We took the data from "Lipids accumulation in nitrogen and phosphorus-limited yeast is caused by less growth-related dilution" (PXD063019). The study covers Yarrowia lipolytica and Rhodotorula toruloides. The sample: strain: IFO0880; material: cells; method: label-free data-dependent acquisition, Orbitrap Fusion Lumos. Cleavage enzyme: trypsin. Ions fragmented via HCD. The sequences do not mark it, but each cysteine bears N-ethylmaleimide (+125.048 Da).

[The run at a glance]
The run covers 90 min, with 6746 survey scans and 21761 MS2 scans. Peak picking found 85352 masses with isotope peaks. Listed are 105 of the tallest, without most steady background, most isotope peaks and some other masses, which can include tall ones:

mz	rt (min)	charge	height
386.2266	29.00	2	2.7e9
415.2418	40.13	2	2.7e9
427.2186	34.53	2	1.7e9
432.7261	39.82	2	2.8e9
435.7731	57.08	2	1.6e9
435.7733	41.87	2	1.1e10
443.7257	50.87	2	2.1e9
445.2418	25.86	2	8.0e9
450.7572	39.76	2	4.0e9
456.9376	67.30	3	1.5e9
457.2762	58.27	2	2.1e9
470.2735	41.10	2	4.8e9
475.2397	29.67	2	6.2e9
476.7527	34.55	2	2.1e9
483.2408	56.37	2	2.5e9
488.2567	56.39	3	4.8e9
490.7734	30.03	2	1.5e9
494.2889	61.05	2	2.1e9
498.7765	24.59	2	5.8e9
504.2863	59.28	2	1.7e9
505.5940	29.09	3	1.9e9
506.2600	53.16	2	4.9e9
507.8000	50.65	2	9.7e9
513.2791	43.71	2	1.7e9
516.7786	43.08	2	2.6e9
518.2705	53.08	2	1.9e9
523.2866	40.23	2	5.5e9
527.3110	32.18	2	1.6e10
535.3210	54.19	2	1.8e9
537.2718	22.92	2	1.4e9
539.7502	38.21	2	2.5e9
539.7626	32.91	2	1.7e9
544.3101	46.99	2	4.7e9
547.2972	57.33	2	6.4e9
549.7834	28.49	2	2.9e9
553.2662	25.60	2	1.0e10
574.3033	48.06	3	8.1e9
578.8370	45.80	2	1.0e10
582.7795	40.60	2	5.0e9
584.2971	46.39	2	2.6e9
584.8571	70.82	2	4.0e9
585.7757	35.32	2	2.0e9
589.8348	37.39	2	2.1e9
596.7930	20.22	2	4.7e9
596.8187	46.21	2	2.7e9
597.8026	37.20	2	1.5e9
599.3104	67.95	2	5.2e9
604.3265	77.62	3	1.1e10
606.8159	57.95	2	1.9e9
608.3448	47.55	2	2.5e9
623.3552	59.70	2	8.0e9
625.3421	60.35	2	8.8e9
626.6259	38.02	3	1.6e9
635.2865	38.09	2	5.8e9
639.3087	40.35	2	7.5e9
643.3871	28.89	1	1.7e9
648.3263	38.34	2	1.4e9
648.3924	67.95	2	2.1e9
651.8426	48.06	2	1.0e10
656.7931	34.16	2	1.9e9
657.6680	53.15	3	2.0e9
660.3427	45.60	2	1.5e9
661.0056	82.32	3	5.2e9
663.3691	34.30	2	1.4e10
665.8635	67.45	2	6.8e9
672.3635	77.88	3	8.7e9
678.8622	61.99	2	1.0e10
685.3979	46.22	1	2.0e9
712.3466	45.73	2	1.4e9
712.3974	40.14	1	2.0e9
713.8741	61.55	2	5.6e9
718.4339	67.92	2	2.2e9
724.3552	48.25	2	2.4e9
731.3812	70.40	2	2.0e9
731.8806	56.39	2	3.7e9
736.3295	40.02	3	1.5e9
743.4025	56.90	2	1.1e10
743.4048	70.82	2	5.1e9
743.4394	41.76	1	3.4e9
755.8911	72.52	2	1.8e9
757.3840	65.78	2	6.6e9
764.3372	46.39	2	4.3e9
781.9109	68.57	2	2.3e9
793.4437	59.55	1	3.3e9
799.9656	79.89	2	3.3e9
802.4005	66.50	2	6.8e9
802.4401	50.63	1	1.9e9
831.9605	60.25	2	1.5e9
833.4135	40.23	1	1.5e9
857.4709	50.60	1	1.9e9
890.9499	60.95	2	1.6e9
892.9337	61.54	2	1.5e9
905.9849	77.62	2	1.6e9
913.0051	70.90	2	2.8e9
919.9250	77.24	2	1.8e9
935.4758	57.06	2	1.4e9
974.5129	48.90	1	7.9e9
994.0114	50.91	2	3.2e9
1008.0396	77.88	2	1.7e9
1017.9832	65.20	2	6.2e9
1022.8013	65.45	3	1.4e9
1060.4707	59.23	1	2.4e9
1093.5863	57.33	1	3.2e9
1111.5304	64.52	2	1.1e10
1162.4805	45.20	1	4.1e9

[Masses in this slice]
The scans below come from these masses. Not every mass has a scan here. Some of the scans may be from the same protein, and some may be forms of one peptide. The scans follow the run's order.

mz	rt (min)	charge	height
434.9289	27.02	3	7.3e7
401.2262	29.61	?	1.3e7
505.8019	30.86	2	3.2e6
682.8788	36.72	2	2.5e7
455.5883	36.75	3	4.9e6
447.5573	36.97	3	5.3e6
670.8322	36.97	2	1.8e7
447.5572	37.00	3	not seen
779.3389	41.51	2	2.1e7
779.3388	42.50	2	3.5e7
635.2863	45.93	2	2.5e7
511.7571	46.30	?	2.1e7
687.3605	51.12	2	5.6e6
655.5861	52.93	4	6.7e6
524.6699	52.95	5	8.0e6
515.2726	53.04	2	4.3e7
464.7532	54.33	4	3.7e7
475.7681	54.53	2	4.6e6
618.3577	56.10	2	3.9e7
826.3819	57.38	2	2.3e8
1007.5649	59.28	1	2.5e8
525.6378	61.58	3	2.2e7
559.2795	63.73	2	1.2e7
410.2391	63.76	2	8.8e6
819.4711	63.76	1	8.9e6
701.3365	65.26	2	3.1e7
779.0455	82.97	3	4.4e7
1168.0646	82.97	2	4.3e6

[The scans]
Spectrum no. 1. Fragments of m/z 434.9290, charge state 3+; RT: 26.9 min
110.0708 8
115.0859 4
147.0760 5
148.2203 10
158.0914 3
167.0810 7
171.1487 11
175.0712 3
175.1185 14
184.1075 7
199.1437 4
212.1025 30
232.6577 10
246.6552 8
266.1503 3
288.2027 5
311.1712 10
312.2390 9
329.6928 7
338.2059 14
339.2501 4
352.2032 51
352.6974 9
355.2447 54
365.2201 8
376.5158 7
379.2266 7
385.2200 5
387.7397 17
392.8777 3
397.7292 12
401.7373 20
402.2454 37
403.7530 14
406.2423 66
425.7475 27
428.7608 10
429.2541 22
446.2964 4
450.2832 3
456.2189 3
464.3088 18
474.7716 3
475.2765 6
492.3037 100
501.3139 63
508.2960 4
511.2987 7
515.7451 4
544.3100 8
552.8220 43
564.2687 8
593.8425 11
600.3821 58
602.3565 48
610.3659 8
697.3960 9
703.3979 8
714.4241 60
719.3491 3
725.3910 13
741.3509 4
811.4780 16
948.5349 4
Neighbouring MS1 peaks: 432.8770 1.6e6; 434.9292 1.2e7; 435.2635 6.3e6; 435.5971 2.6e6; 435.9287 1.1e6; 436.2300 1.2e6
Best match: VVRHPNVVNLR
Probability: 99%
Source protein: BY PROTMAP: gi|472586288|gb|EMS23816.1| glycogen synthase kinase 3 beta [Rhodosporidium toruloides NP11] (FGENESH: predicted gene_12.171, A0A0K3CNT7)
Annotated peaks:
mz,ion
175.1185,y1
288.2027,y2
402.2454,y3
501.3139,y4
600.3821,y5
714.4241,y6
811.4780,y7
406.2423,y7(2+)
948.5349,y8
474.7716,y8(2+)
552.8220,y9(2+)
602.3565,y10(2+)
199.1437,b2
355.2447,b3
492.3037,b4
246.6552,b4(2+)
703.3979,b6
352.2032,b6(2+)
401.7373,b7(2+)
508.2960,b9(2+)
158.0914,y1-NH3
385.2200,y3-NH3
697.3960,y6-NH3
397.7292,y7-NH3(2+)
544.3100,y9-NH3(2+)
593.8425,y10-NH3(2+)
475.2765,b4-NH3
171.1487,a2
464.3088,a4
429.2541,parent-NH3(3+)
184.1075,PN-CO internal
212.1025,PN internal
311.1712,PNV internal
110.0708,H immonium

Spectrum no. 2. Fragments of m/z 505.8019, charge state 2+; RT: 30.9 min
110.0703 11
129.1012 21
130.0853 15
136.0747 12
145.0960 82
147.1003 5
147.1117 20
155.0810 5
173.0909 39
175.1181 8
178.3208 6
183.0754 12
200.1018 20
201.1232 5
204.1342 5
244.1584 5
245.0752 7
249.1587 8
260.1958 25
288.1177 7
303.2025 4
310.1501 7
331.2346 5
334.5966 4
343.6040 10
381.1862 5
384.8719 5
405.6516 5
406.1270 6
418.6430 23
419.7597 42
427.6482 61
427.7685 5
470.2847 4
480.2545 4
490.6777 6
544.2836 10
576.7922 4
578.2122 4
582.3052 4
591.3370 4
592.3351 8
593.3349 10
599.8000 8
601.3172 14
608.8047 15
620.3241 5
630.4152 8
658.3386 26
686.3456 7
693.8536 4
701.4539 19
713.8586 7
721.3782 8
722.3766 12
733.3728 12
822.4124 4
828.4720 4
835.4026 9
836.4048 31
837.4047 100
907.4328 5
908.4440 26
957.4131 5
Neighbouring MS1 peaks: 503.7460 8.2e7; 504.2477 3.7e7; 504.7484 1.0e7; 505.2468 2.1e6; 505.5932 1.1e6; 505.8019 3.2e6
Best match: ATHAVISALK
Probability: 99%
Source protein: Microfibrillar-associated protein 1 (AAT19DRAFT_16389, A0A2T0A390)
Annotated peaks:
mz,ion
147.1117,y1
260.1958,y2
331.2346,y3
630.4152,y6
701.4539,y7
419.7597,y8(2+)
470.2847,y9(2+)
173.0909,b2
310.1501,b3
381.1862,b4
480.2545,b5
593.3349,b6
129.1012,y1-H2O
130.0853,y1-NH3
155.0810,b2-H2O
145.0960,a2
110.0703,H immonium

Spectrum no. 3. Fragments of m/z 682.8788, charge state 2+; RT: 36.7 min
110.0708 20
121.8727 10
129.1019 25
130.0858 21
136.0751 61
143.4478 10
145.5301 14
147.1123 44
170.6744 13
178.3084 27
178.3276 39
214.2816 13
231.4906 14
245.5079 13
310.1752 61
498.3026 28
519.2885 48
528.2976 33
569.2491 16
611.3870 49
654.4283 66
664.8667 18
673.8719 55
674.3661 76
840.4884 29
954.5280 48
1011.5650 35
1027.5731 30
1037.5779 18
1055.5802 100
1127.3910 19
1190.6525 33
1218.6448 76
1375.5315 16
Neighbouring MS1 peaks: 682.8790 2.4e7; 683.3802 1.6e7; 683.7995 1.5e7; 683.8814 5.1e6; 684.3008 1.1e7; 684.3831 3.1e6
Best match: RVLEIATGNTYK
Probability: 99%
Source protein: 5-oxoprolinase (FGENESH: predicted gene_7.209, A0A0K3CGA1)
Annotated peaks:
mz,ion
147.1123,y1
310.1752,y2
498.3026,b4
611.3870,b5
840.4884,b8
954.5280,b9
1055.5802,b10
528.2976,b10(2+)
1218.6448,b11
129.1019,y1-H2O
130.0858,y1-NH3
1037.5779,b10-H2O
519.2885,b10-H2O(2+)
1190.6525,a11
673.8719,parent-H2O(2+)
674.3661,parent-NH3(2+)
136.0751,Y immonium

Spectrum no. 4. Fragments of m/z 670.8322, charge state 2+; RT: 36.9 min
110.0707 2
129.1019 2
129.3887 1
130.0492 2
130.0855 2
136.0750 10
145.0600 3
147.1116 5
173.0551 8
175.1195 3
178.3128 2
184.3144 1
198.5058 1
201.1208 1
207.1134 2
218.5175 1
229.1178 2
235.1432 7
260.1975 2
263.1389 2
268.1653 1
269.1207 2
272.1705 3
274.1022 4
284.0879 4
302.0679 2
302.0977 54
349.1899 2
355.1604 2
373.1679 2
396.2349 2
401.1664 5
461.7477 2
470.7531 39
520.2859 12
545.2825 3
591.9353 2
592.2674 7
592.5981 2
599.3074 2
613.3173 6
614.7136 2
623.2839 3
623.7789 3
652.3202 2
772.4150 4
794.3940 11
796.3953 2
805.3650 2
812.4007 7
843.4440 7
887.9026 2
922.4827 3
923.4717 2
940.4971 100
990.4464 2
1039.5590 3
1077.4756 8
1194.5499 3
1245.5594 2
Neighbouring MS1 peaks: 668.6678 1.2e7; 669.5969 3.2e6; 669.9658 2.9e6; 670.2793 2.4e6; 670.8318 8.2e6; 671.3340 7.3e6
Best match: DGEVPAARPWDK
Probability: 99%
Source protein: TauD/TfdA-like domain-containing protein (FGENESH: predicted gene_6.505, A0A0K3CGJ8)
Annotated peaks:
mz,ion
147.1116,y1
772.4150,y6
843.4440,y7
940.4971,y8
470.7531,y8(2+)
1039.5590,y9
520.2859,y9(2+)
613.3173,y11(2+)
173.0551,b2
302.0977,b3
401.1664,b4
796.3953,b8
1194.5499,b11
129.1019,y1-H2O
130.0855,y1-NH3
922.4827,y8-H2O
923.4717,y8-NH3
461.7477,y8-H2O(2+)
284.0879,b3-H2O
145.0600,a2
274.1022,a3
373.1679,a4
201.1208,EV-CO internal
229.1178,EV internal
268.1653,VPA internal
396.2349,PAAR internal

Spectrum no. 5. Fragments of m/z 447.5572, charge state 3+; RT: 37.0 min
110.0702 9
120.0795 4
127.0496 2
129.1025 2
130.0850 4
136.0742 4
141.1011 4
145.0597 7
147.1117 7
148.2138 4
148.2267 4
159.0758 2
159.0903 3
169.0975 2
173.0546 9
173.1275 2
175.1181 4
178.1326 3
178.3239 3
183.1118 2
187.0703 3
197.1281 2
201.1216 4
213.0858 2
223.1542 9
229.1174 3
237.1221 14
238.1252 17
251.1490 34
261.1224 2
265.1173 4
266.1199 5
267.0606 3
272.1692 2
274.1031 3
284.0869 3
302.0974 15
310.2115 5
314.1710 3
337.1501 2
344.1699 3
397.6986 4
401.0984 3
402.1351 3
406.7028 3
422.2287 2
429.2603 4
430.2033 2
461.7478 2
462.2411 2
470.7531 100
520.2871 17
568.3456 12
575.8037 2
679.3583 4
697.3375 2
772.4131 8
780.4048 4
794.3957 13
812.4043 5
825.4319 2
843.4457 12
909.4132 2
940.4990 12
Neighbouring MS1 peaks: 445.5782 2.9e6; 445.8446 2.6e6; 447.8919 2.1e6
The same neutral mass as scan 4, in a different charge state and at about the same time. Recurring here: that scan's b2, b3, y1, y6, y7, y8, y8(2+) and y9(2+).
Best match: DGEVPAARPWDK
Probability: 99%
Source protein: TauD/TfdA-like domain-containing protein (FGENESH: predicted gene_6.505, A0A0K3CGJ8)
Annotated peaks:
mz,ion
147.1117,y1
772.4131,y6
843.4457,y7
422.2287,y7(2+)
940.4990,y8
470.7531,y8(2+)
520.2871,y9(2+)
173.0546,b2
302.0974,b3
129.1025,y1-H2O
130.0850,y1-NH3
430.2033,y3-H2O
825.4319,y7-H2O
461.7478,y8-H2O(2+)
462.2411,y8-NH3(2+)
575.8037,y10-H2O(2+)
284.0869,b3-H2O
145.0597,a2
274.1031,a3
141.1011,PA-CO internal
159.0758,GE-CO internal
169.0975,PA internal
187.0703,GE internal
197.1281,VP internal
201.1216,EV-CO internal
229.1174,EV internal
159.0903,W immonium

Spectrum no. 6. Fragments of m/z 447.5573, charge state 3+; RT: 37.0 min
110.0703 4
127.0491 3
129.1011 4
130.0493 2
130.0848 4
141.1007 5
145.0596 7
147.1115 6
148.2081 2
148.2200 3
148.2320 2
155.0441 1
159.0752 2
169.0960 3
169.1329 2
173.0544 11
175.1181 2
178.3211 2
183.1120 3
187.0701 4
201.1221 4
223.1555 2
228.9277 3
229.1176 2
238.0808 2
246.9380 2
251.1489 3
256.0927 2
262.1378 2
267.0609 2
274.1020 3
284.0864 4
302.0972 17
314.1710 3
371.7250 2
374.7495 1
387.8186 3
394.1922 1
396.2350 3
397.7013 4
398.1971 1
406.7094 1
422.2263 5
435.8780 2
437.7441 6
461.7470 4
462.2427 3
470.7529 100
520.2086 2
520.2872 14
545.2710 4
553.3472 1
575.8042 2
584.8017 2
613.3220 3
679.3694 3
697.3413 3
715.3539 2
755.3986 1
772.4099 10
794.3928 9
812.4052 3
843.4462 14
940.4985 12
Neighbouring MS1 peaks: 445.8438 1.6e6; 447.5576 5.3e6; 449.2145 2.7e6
Same neutral mass as scan 4, at another charge and at about the same time. Recurring here: scan 4's b3, y1, y6, y7, y8, y8(2+), y9(2+) and y11(2+).
Best match: DGEVPAARPWDK
Probability: 99%
Source protein: TauD/TfdA-like domain-containing protein (FGENESH: predicted gene_6.505, A0A0K3CGJ8)
Annotated peaks:
mz,ion
147.1115,y1
262.1378,y2
545.2710,y4
772.4099,y6
843.4462,y7
422.2263,y7(2+)
940.4985,y8
470.7529,y8(2+)
520.2872,y9(2+)
613.3220,y11(2+)
173.0544,b2
302.0972,b3
129.1011,y1-H2O
130.0848,y1-NH3
461.7470,y8-H2O(2+)
462.2427,y8-NH3(2+)
575.8042,y10-H2O(2+)
155.0441,b2-H2O
284.0864,b3-H2O
145.0596,a2
274.1020,a3
141.1007,PA-CO internal
159.0752,GE-CO internal
169.0960,PA internal
187.0701,GE internal
201.1221,EV-CO internal
229.1176,EV internal
396.2350,PAAR internal
679.3694,PAARPW internal

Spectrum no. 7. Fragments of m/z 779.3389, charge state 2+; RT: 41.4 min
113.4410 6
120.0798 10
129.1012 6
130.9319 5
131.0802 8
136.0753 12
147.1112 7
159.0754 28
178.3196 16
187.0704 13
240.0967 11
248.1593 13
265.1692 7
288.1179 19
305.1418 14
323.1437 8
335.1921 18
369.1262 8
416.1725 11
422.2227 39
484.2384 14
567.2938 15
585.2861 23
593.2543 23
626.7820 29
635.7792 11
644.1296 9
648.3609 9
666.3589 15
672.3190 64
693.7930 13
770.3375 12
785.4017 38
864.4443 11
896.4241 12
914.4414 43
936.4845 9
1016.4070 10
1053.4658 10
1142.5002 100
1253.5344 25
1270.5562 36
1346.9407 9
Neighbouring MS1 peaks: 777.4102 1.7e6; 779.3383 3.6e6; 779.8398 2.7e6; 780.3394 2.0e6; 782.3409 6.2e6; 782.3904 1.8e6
Best match: TGEQCELSYSSTK
Probability: 99%
Source protein: BY PROTMAP: gi|472586288|gb|EMS23816.1| glycogen synthase kinase 3 beta [Rhodosporidium toruloides NP11] (FGENESH: predicted gene_12.171, A0A0K3CNT7)
Annotated peaks:
mz,ion
147.1112,y1
248.1593,y2
335.1921,y3
422.2227,y4
585.2861,y5
672.3190,y6
785.4017,y7
914.4414,y8
1142.5002,y9
1270.5562,y10
635.7792,y10(2+)
159.0754,b2
288.1179,b3
416.1725,b4
129.1012,y1-H2O
896.4241,y8-H2O
1253.5344,y10-NH3
626.7820,y10-H2O(2+)
131.0802,a2
770.3375,parent-H2O(2+)
187.0704,GE internal
136.0753,Y immonium

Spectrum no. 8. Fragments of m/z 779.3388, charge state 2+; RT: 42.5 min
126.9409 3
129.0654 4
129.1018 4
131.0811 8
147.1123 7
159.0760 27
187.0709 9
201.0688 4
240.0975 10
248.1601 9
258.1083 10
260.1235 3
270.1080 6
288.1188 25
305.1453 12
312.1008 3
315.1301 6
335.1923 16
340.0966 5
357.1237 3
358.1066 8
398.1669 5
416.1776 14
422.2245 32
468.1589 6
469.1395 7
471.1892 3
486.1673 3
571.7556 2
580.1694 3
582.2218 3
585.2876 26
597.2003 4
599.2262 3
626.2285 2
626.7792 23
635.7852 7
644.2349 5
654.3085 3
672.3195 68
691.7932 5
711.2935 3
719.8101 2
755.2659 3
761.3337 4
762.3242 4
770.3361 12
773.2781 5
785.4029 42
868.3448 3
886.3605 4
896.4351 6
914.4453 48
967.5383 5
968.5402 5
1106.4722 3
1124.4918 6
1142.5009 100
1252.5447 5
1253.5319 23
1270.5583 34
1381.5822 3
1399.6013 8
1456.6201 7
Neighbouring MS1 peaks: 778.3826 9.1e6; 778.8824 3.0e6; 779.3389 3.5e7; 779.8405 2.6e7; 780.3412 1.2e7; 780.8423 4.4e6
Same precursor as scan 7. Recurring here: that scan's y4, y5, y6, y7, y8, y9, y10 and y10(2+).
Best match: TGEQCELSYSSTK
Probability: 99%
Source protein: BY PROTMAP: gi|472586288|gb|EMS23816.1| glycogen synthase kinase 3 beta [Rhodosporidium toruloides NP11] (FGENESH: predicted gene_12.171, A0A0K3CNT7)
Annotated peaks:
mz,ion
147.1123,y1
248.1601,y2
335.1923,y3
422.2245,y4
585.2876,y5
672.3195,y6
785.4029,y7
914.4453,y8
1142.5009,y9
571.7556,y9(2+)
1270.5583,y10
635.7852,y10(2+)
1399.6013,y11
1456.6201,y12
159.0760,b2
288.1188,b3
416.1776,b4
644.2349,b5
773.2781,b6
886.3605,b7
129.1018,y1-H2O
654.3085,y6-H2O
896.4351,y8-H2O
1124.4918,y9-H2O
1252.5447,y10-H2O
1253.5319,y10-NH3
626.7792,y10-H2O(2+)
1381.5822,y11-H2O
691.7932,y11-NH3(2+)
719.8101,y12-H2O(2+)
270.1080,b3-H2O
398.1669,b4-H2O
626.2285,b5-H2O
755.2659,b6-H2O
868.3448,b7-H2O
131.0811,a2
260.1235,a3
770.3361,parent-H2O(2+)
187.0709,GE internal
240.0975,EQ-H2O internal
258.1083,EQ internal
315.1301,GEQ internal
340.0966,CE-H2O internal
357.1237,QC internal
358.1066,CE internal
471.1892,CEL internal
486.1673,EQC internal

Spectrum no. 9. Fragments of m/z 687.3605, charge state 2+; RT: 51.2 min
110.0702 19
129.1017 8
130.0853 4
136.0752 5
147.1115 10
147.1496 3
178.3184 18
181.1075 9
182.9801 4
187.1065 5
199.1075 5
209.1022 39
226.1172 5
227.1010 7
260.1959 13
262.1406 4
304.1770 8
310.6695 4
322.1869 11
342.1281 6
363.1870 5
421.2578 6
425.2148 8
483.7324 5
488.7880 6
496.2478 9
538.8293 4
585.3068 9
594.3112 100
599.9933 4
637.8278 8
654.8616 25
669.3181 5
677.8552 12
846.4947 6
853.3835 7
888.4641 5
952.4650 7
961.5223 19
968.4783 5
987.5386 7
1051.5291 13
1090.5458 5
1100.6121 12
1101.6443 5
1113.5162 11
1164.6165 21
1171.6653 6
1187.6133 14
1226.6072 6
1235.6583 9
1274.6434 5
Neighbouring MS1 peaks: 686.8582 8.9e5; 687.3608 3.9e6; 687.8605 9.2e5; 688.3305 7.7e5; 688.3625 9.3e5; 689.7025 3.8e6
Best match: VSPEDGTLVLTDK
Probability: 99%
Source protein: Muconate cycloisomerase 1 (FGENESH: predicted gene_5.263, A0A0K3CE57)
Annotated peaks:
mz,ion
147.1115,y1
262.1406,y2
363.1870,y3
846.4947,y8
961.5223,y9
1090.5458,y10
1187.6133,y11
594.3112,y11(2+)
1274.6434,y12
637.8278,y12(2+)
187.1065,b2
129.1017,y1-H2O
130.0853,y1-NH3
585.3068,y11-H2O(2+)
342.1281,PED internal
Likely also present: HALVDM[Oxidation]STIELK (2+, m/z 686.86): b2 209.1022, y2 260.1959, b3 322.1869, b4 421.2578, y8 952.4650, y9 1051.5291, b10 1113.5162, y10 1164.6165, b11 1226.6072, y11 1235.6583

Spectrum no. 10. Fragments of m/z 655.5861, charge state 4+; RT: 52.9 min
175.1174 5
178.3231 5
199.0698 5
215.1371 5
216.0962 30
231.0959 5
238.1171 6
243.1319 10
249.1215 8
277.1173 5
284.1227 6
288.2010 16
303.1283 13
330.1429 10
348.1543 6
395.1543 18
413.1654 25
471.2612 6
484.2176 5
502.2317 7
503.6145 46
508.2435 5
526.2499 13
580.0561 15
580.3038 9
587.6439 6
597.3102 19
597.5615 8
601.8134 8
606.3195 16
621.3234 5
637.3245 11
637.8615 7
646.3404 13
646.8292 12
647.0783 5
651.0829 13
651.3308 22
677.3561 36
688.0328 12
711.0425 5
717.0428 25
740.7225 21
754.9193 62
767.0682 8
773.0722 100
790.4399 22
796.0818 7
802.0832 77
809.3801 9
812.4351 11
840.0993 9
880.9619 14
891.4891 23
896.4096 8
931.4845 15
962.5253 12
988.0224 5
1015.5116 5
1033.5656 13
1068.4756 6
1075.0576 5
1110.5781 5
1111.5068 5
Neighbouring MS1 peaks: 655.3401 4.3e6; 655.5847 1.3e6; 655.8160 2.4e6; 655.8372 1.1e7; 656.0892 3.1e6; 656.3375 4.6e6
Best match: TNSPASSLTHDPHLNIRPYTEIR
Probability: 99%
Source protein: L-ornithine N(5)-monooxygenase [NAD(P)H] (FGENESH: predicted gene_15.170, A0A0K3CPW6)
Annotated peaks:
mz,ion
175.1174,y1
288.2010,y2
637.8615,y10(2+)
471.2612,y11(3+)
754.9193,y12(2+)
503.6145,y12(3+)
812.4351,y13(2+)
880.9619,y14(2+)
587.6439,y14(3+)
931.4845,y15(2+)
621.3234,y15(3+)
988.0224,y16(2+)
688.0328,y17(3+)
1075.0576,y18(2+)
717.0428,y18(3+)
1110.5781,y19(2+)
740.7225,y19(3+)
773.0722,y20(3+)
580.0561,y20(4+)
802.0832,y21(3+)
601.8134,y21(4+)
840.0993,y22(3+)
216.0962,b2
303.1283,b3
1111.5068,b11
199.0698,b2-NH3
651.0829,parent-H2O(4+)
651.3308,parent-NH3(4+)
215.1371,LT internal
231.0959,TE internal
243.1319,EI internal
580.3038,y20(4+)+i

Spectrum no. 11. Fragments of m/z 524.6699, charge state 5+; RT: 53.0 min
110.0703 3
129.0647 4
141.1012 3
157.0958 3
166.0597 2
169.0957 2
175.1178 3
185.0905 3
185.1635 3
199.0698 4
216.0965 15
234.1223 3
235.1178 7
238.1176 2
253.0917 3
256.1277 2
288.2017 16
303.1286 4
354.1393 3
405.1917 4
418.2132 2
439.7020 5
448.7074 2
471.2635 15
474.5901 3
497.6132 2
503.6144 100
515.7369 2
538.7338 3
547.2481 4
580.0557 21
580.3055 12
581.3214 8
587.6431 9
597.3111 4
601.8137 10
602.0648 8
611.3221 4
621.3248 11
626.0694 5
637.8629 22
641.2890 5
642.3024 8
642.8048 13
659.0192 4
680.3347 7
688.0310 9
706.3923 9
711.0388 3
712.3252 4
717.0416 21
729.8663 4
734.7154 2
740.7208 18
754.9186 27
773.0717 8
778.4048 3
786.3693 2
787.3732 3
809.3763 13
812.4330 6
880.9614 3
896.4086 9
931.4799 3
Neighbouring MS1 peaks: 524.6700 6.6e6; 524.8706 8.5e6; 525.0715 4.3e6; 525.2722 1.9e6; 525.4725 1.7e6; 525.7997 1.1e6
Same neutral mass as scan 10, in a different charge state and at about the same time. Shared peaks include that scan's y14(2+), y14(3+), y15(2+), y15(3+), y17(3+), y18(3+), y19(3+) and y20(3+).
Best match: TNSPASSLTHDPHLNIRPYTEIR
Probability: 99%
Source protein: L-ornithine N(5)-monooxygenase [NAD(P)H] (FGENESH: predicted gene_15.170, A0A0K3CPW6)
Annotated peaks:
mz,ion
175.1178,y1
288.2017,y2
778.4048,y6
581.3214,y9(2+)
637.8629,y10(2+)
706.3923,y11(2+)
471.2635,y11(3+)
754.9186,y12(2+)
503.6144,y12(3+)
812.4330,y13(2+)
880.9614,y14(2+)
587.6431,y14(3+)
931.4799,y15(2+)
621.3248,y15(3+)
659.0192,y16(3+)
688.0310,y17(3+)
717.0416,y18(3+)
740.7208,y19(3+)
773.0717,y20(3+)
216.0965,b2
303.1286,b3
199.0698,b2-NH3
547.2481,b11-H2O(2+)
141.1012,PA-CO internal
157.0958,SP-CO internal
169.0957,PA internal
185.0905,SP internal
235.1178,PH internal
238.1176,SPA-H2O internal
253.0917,HD internal
256.1277,SPA internal
354.1393,THD internal
110.0703,H immonium

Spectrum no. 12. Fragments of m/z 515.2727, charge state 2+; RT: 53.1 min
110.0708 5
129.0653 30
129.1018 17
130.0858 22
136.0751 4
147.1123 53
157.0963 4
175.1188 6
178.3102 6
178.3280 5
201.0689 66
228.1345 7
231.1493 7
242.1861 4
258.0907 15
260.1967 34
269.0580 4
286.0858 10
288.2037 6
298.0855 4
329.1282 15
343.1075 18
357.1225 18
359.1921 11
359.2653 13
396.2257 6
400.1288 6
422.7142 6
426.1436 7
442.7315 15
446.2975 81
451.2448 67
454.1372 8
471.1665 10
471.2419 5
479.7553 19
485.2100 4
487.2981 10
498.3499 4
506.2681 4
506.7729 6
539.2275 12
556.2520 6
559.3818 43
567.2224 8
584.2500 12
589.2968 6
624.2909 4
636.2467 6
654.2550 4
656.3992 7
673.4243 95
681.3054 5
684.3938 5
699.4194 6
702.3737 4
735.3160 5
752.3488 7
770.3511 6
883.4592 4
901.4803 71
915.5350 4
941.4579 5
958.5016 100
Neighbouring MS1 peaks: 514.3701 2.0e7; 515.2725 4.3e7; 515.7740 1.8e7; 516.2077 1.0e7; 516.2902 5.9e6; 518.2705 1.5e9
Best match: AGCNISVIK
Probability: 99%
Source protein: coproporphyrinogen oxidase (AAT19DRAFT_14197, A0A2T0AAY9)
Annotated peaks:
mz,ion
147.1123,y1
260.1967,y2
359.2653,y3
446.2975,y4
559.3818,y5
673.4243,y6
901.4803,y7
451.2448,y7(2+)
958.5016,y8
479.7553,y8(2+)
129.0653,b2
357.1225,b3
471.1665,b4
584.2500,b5
770.3511,b7
129.1018,y1-H2O
130.0858,y1-NH3
242.1861,y2-H2O
656.3992,y6-NH3
442.7315,y7-NH3(2+)
471.2419,y8-NH3(2+)
454.1372,b4-NH3
567.2224,b5-NH3
654.2550,b6-NH3
329.1282,a3
556.2520,a5
506.2681,parent-H2O(2+)
228.1345,NI internal
258.0907,GC-CO internal
286.0858,GC internal
343.1075,CN internal
400.1288,GCN internal

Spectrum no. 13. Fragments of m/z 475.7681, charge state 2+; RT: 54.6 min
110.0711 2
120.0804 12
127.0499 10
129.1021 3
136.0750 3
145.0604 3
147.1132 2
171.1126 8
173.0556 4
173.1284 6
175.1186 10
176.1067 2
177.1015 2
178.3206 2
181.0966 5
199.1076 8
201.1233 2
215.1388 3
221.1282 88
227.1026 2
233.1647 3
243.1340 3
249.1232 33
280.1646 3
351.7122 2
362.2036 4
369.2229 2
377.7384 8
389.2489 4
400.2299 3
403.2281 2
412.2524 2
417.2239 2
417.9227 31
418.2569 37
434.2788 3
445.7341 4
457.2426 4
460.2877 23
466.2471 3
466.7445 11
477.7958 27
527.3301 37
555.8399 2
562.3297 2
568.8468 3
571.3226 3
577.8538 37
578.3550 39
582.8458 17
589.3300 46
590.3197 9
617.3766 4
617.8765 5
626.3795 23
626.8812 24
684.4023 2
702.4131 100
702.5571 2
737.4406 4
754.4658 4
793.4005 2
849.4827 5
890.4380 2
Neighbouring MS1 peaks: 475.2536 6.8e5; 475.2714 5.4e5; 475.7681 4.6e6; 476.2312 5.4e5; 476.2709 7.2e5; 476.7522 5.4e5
Best match: TFLEATLR
Probability: 99%
Source protein: E3 ubiquitin-protein ligase listerin (FGENESH: predicted gene_7.520, A0A0K3CF04)
Annotated peaks:
mz,ion
175.1186,y1
389.2489,y3
460.2877,y4
589.3300,y5
702.4131,y6
351.7122,y6(2+)
849.4827,y7
249.1232,b2
362.2036,b3
571.3226,y5-H2O
684.4023,y6-H2O
221.1282,a2
215.1388,TL internal
243.1340,LE internal
120.0804,F immonium

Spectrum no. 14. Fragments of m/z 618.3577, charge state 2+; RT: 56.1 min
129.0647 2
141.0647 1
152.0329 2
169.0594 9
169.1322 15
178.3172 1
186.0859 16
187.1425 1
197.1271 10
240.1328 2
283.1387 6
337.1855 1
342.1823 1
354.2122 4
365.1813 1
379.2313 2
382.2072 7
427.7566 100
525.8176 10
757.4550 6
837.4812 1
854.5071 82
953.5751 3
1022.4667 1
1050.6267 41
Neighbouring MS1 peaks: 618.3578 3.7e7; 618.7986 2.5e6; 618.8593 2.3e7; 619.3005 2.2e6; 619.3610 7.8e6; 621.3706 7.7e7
Best match: GQPVPPLLASTR
Probability: 90%
Source protein: E3 ubiquitin-protein ligase listerin (FGENESH: predicted gene_7.520, A0A0K3CF04)
Annotated peaks:
mz,ion
757.4550,y7
379.2313,y7(2+)
854.5071,y8
427.7566,y8(2+)
953.5751,y9
1050.6267,y10
525.8176,y10(2+)
186.0859,b2
283.1387,b3
382.2072,b4
837.4812,y8-NH3
169.0594,b2-NH3
365.1813,b4-NH3
354.2122,a4
169.1322,PV-CO internal
197.1271,PV internal

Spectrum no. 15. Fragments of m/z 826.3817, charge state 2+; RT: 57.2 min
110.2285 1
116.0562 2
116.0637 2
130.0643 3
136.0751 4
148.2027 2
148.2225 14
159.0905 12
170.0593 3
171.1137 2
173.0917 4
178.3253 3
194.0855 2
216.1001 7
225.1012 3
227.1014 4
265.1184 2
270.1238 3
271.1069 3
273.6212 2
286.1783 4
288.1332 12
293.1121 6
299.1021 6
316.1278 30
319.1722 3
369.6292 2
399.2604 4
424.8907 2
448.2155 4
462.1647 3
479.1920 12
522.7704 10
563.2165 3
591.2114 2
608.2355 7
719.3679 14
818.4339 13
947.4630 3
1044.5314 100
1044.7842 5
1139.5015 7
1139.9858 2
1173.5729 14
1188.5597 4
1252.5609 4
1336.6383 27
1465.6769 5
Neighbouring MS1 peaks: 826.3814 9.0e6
Best match: WEYEPEVGTIEGSR
Probability: 99%
Source protein: coproporphyrinogen oxidase (AAT19DRAFT_14197, A0A2T0AAY9)
Annotated peaks:
mz,ion
319.1722,y3
448.2155,y4
719.3679,y7
818.4339,y8
1044.5314,y10
522.7704,y10(2+)
1173.5729,y11
1336.6383,y12
1465.6769,y13
316.1278,b2
479.1920,b3
608.2355,b4
288.1332,a2
227.1014,EP internal
265.1184,EY-CO internal
293.1121,EY internal
136.0751,Y immonium
159.0905,W immonium

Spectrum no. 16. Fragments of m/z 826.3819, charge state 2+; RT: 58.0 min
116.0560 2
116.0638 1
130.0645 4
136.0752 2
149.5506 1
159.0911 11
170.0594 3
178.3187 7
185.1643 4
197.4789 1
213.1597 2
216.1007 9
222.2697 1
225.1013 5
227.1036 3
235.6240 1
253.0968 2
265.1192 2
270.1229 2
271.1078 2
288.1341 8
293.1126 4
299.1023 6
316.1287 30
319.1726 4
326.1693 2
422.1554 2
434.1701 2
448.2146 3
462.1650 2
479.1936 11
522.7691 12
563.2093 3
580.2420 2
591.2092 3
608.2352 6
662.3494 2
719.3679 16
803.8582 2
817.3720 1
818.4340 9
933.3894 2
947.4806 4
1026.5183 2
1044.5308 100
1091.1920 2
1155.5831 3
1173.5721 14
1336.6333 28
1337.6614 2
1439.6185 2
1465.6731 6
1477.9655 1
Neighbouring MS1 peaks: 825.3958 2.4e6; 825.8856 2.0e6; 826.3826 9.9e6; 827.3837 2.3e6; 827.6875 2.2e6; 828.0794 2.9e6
Same precursor as scan 15. The peaks in common include that scan's y4, y7, y8, y10, y10(2+), y11, y12 and y13.
Best match: WEYEPEVGTIEGSR
Probability: 99%
Source protein: coproporphyrinogen oxidase (AAT19DRAFT_14197, A0A2T0AAY9)
Annotated peaks:
mz,ion
319.1726,y3
448.2146,y4
662.3494,y6
719.3679,y7
818.4340,y8
947.4806,y9
1044.5308,y10
522.7691,y10(2+)
1173.5721,y11
1336.6333,y12
1465.6731,y13
316.1287,b2
479.1936,b3
608.2352,b4
933.3894,b7
1026.5183,y10-H2O
288.1341,a2
580.2420,a4
817.3720,parent-H2O(2+)
227.1036,EP internal
265.1192,EY-CO internal
293.1126,EY internal
326.1693,PEV internal
422.1554,EYE internal
136.0752,Y immonium
159.0911,W immonium

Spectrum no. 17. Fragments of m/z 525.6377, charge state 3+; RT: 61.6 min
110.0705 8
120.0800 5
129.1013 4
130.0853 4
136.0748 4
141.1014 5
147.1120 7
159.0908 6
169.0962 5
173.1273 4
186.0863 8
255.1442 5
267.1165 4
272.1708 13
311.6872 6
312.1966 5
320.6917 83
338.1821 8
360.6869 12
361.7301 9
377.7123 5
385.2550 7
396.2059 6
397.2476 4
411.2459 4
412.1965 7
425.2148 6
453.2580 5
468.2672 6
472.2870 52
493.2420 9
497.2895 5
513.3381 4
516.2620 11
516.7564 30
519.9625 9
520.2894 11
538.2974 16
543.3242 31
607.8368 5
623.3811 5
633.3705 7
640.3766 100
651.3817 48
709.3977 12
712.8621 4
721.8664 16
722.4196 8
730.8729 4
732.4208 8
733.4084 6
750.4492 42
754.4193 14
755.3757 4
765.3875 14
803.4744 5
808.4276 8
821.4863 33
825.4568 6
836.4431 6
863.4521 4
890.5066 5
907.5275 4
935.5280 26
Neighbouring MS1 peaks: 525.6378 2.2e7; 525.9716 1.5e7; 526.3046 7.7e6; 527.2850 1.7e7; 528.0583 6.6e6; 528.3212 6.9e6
Best match: SLHSLLVANPASLPR
Probability: 99%
Source protein: E3 ubiquitin-protein ligase listerin (FGENESH: predicted gene_7.520, A0A0K3CF04)
Annotated peaks:
mz,ion
272.1708,y2
385.2550,y3
472.2870,y4
543.3242,y5
640.3766,y6
320.6917,y6(2+)
754.4193,y7
377.7123,y7(2+)
825.4568,y8
338.1821,b3
425.2148,b4
538.2974,b5
651.3817,b6
750.4492,b7
821.4863,b8
411.2459,b8(2+)
935.5280,b9
468.2672,b9(2+)
255.1442,y2-NH3
311.6872,y6-H2O(2+)
808.4276,y8-NH3
520.2894,b5-H2O
633.3705,b6-H2O
803.4744,b8-H2O
173.1273,a2
519.9625,parent-NH3(3+)
141.1014,PA-CO internal
169.0962,PA internal
186.0863,AN internal
110.0705,H immonium

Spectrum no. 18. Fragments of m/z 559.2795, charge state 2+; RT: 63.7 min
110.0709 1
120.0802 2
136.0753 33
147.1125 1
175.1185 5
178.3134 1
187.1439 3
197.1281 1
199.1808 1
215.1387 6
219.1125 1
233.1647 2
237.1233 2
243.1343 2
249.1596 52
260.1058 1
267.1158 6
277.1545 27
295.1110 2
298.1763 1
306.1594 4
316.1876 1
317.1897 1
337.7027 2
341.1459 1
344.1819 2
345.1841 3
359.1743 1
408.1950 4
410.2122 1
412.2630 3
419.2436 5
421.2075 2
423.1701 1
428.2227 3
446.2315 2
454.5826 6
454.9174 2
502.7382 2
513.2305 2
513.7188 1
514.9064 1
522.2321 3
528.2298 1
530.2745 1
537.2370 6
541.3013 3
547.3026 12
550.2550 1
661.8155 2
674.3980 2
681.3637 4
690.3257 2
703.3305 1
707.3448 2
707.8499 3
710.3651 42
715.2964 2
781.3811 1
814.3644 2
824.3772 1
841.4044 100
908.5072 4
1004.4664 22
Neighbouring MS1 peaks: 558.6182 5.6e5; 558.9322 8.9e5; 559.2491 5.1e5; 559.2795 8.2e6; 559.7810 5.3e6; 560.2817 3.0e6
Best match: LYMYQLMR
Probability: 99%
Source protein: BY PROTMAP: gi|472586288|gb|EMS23816.1| glycogen synthase kinase 3 beta [Rhodosporidium toruloides NP11] (FGENESH: predicted gene_12.171, A0A0K3CNT7)
Annotated peaks:
mz,ion
175.1185,y1
306.1594,y2
419.2436,y3
547.3026,y4
710.3651,y5
841.4044,y6
421.2075,y6(2+)
1004.4664,y7
502.7382,y7(2+)
277.1545,b2
408.1950,b3
530.2745,y4-NH3
824.3772,y6-NH3
249.1596,a2
267.1158,YM-CO internal
295.1110,YM internal
423.1701,MYQ internal
136.0753,Y immonium

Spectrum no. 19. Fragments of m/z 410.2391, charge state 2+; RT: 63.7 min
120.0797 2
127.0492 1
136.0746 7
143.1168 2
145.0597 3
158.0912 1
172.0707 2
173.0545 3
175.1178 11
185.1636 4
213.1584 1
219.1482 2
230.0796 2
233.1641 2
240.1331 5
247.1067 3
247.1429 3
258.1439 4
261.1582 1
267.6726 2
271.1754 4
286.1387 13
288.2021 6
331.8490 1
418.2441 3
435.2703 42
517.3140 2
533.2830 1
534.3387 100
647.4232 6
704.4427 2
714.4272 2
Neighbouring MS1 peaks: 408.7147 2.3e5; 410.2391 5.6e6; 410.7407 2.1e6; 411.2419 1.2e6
Best match: DGIVFLR
Probability: 99%
Source protein: TauD/TfdA-like domain-containing protein (FGENESH: predicted gene_6.505, A0A0K3CGJ8)
Annotated peaks:
mz,ion
175.1178,y1
288.2021,y2
435.2703,y3
534.3387,y4
267.6726,y4(2+)
647.4232,y5
704.4427,y6
173.0545,b2
286.1387,b3
158.0912,y1-NH3
271.1754,y2-NH3
418.2441,y3-NH3
517.3140,y4-NH3
145.0597,a2
258.1439,a3
185.1636,IV-CO internal
213.1584,IV internal
219.1482,VF-CO internal
233.1641,FL-CO internal
247.1429,VF internal
261.1582,FL internal
120.0797,F immonium

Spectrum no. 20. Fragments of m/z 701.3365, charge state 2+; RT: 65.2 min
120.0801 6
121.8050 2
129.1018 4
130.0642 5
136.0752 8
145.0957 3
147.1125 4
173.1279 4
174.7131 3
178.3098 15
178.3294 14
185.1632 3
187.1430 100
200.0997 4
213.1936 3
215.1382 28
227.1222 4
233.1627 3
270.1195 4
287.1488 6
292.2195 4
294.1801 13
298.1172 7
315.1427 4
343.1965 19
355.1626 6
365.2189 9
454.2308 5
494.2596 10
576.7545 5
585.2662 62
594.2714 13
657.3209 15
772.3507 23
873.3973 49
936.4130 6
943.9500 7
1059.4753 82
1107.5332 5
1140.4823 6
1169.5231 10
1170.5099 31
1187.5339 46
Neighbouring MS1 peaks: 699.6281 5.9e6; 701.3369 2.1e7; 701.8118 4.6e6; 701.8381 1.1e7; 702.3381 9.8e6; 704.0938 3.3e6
Best match: TIQWTDYEAFK
Probability: 99%
Source protein: TauD/TfdA-like domain-containing protein (FGENESH: predicted gene_6.505, A0A0K3CGJ8)
Annotated peaks:
mz,ion
147.1125,y1
294.1801,y2
365.2189,y3
494.2596,y4
657.3209,y5
772.3507,y6
873.3973,y7
1059.4753,y8
1187.5339,y9
594.2714,y9(2+)
215.1382,b2
343.1965,b3
129.1018,y1-H2O
1169.5231,y9-H2O
1170.5099,y9-NH3
585.2662,y9-H2O(2+)
187.1430,a2
287.1488,QW-CO internal
315.1427,QW internal
120.0801,F immonium
136.0752,Y immonium

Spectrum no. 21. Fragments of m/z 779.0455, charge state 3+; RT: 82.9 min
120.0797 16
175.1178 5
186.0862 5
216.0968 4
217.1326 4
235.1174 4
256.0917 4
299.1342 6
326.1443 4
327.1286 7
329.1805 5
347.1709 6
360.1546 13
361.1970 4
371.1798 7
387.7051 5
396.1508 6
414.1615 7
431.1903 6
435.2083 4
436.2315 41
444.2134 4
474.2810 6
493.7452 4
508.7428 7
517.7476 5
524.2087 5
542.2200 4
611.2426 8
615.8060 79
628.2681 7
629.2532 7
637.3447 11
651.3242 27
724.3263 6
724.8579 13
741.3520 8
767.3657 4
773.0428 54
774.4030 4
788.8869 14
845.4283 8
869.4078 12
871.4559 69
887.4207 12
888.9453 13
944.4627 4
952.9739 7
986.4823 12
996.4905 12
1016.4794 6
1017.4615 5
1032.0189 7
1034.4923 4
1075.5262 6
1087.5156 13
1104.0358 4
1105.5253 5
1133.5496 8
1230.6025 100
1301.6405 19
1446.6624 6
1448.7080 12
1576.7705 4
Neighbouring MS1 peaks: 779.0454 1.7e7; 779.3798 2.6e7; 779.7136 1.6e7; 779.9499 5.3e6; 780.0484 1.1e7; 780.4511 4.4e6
Best match: QGSASQSIQFAPFDPHYLWR
Probability: 99%
Source protein: RHTO0S03e10880g1_1 (RHTO0S_03e10880g, A0A061AV16)
Annotated peaks:
mz,ion
175.1178,y1
361.1970,y2
474.2810,y3
637.3447,y4
774.4030,y5
387.7051,y5(2+)
871.4559,y6
436.2315,y6(2+)
986.4823,y7
493.7452,y7(2+)
1133.5496,y8
1230.6025,y9
615.8060,y9(2+)
1301.6405,y10
651.3242,y10(2+)
1448.7080,y11
724.8579,y11(2+)
1576.7705,y12
788.8869,y12(2+)
845.4283,y13(2+)
888.9453,y14(2+)
952.9739,y15(2+)
996.4905,y16(2+)
1075.5262,y18(2+)
1104.0358,y19(2+)
186.0862,b2
431.1903,b5
887.4207,b9
1034.4923,b10
1105.5253,b11
944.4627,y15-NH3(2+)
256.0917,b3-NH3
326.1443,b4-H2O
327.1286,b4-NH3
414.1615,b5-NH3
542.2200,b6-NH3
628.2681,b7-H2O
629.2532,b7-NH3
741.3520,b8-H2O
869.4078,b9-H2O
1016.4794,b10-H2O
1017.4615,b10-NH3
1087.5156,b11-H2O
1446.6624,b14-H2O
773.0428,parent-H2O(3+)
216.0968,SQ internal
235.1174,PH internal
329.1805,QSI internal
347.1709,QFA internal
360.1546,PFD internal
120.0797,F immonium

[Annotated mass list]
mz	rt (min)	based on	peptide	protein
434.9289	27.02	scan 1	VVRHPNVVNLR	BY PROTMAP: gi|472586288|gb|EMS23816.1| glycogen synthase kinase 3 beta [Rhodosporidium toruloides NP11] (A0A0K3CNT7)
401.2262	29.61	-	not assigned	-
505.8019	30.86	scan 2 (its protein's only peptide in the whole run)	ATHAVISALK	Microfibrillar-associated protein 1 (A0A2T0A390) (rests on one peptide)
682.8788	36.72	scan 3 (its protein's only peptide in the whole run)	RVLEIATGNTYK	5-oxoprolinase (A0A0K3CGA1) (rests on one peptide)
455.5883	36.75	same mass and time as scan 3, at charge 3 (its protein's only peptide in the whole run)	RVLEIATGNTYK	5-oxoprolinase (A0A0K3CGA1) (rests on one peptide)
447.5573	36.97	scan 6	DGEVPAARPWDK	TauD/TfdA-like domain-containing protein (A0A0K3CGJ8)
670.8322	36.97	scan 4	DGEVPAARPWDK	TauD/TfdA-like domain-containing protein (A0A0K3CGJ8)
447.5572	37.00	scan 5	DGEVPAARPWDK	TauD/TfdA-like domain-containing protein (A0A0K3CGJ8)
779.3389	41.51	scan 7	TGEQCELSYSSTK	BY PROTMAP: gi|472586288|gb|EMS23816.1| glycogen synthase kinase 3 beta [Rhodosporidium toruloides NP11] (A0A0K3CNT7)
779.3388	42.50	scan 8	TGEQCELSYSSTK	BY PROTMAP: gi|472586288|gb|EMS23816.1| glycogen synthase kinase 3 beta [Rhodosporidium toruloides NP11] (A0A0K3CNT7)
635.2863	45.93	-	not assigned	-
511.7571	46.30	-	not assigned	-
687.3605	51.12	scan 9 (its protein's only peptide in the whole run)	VSPEDGTLVLTDK	Muconate cycloisomerase 1 (A0A0K3CE57) (rests on one peptide)
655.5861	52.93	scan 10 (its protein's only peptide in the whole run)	TNSPASSLTHDPHLNIRPYTEIR	L-ornithine N(5)-monooxygenase [NAD(P)H] (A0A0K3CPW6) (rests on one peptide)
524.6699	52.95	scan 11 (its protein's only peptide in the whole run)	TNSPASSLTHDPHLNIRPYTEIR	L-ornithine N(5)-monooxygenase [NAD(P)H] (A0A0K3CPW6) (rests on one peptide)
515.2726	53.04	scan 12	AGCNISVIK	coproporphyrinogen oxidase (A0A2T0AAY9)
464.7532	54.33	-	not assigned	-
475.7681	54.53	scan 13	TFLEATLR	E3 ubiquitin-protein ligase listerin (A0A0K3CF04)
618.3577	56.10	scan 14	GQPVPPLLASTR	E3 ubiquitin-protein ligase listerin (A0A0K3CF04)
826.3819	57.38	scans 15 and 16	WEYEPEVGTIEGSR	coproporphyrinogen oxidase (A0A2T0AAY9)
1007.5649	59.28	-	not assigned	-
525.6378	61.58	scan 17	SLHSLLVANPASLPR	E3 ubiquitin-protein ligase listerin (A0A0K3CF04)
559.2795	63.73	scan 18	LYMYQLMR	BY PROTMAP: gi|472586288|gb|EMS23816.1| glycogen synthase kinase 3 beta [Rhodosporidium toruloides NP11] (A0A0K3CNT7)
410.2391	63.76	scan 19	DGIVFLR	TauD/TfdA-like domain-containing protein (A0A0K3CGJ8)
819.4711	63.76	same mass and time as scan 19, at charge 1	DGIVFLR	TauD/TfdA-like domain-containing protein (A0A0K3CGJ8)
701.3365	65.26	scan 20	TIQWTDYEAFK	TauD/TfdA-like domain-containing protein (A0A0K3CGJ8)
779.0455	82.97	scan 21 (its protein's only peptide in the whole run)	QGSASQSIQFAPFDPHYLWR	RHTO0S03e10880g1_1 (A0A061AV16) (rests on one peptide)
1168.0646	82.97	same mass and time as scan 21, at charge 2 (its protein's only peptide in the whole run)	QGSASQSIQFAPFDPHYLWR	RHTO0S03e10880g1_1 (A0A061AV16) (rests on one peptide)

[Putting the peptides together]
- Scans 1, 7, 8 and 18: 3 peptides of BY PROTMAP: gi|472586288|gb|EMS23816.1| glycogen synthase kinase 3 beta [Rhodosporidium toruloides NP11] (FGENESH: predicted gene_12.171, A0A0K3CNT7). These scans cover residues 153-165, 216-226 and 275-282 of its 524 residues.
- Scans 4, 5, 6, 19 and 20: 3 peptides of TauD/TfdA-like domain-containing protein (FGENESH: predicted gene_6.505, A0A0K3CGJ8). These scans cover residues 192-203, 209-219 and 235-241 of its 509 residues.
- Scans 12, 15 and 16: 2 peptides of coproporphyrinogen oxidase (AAT19DRAFT_14197, A0A2T0AAY9). These scans cover residues 215-223 and 443-456 of its 471 residues.
- Scans 13, 14 and 17: 3 peptides of E3 ubiquitin-protein ligase listerin (FGENESH: predicted gene_7.520, A0A0K3CF04). These scans cover residues 169-195 and 1148-1155 of its 1755 residues.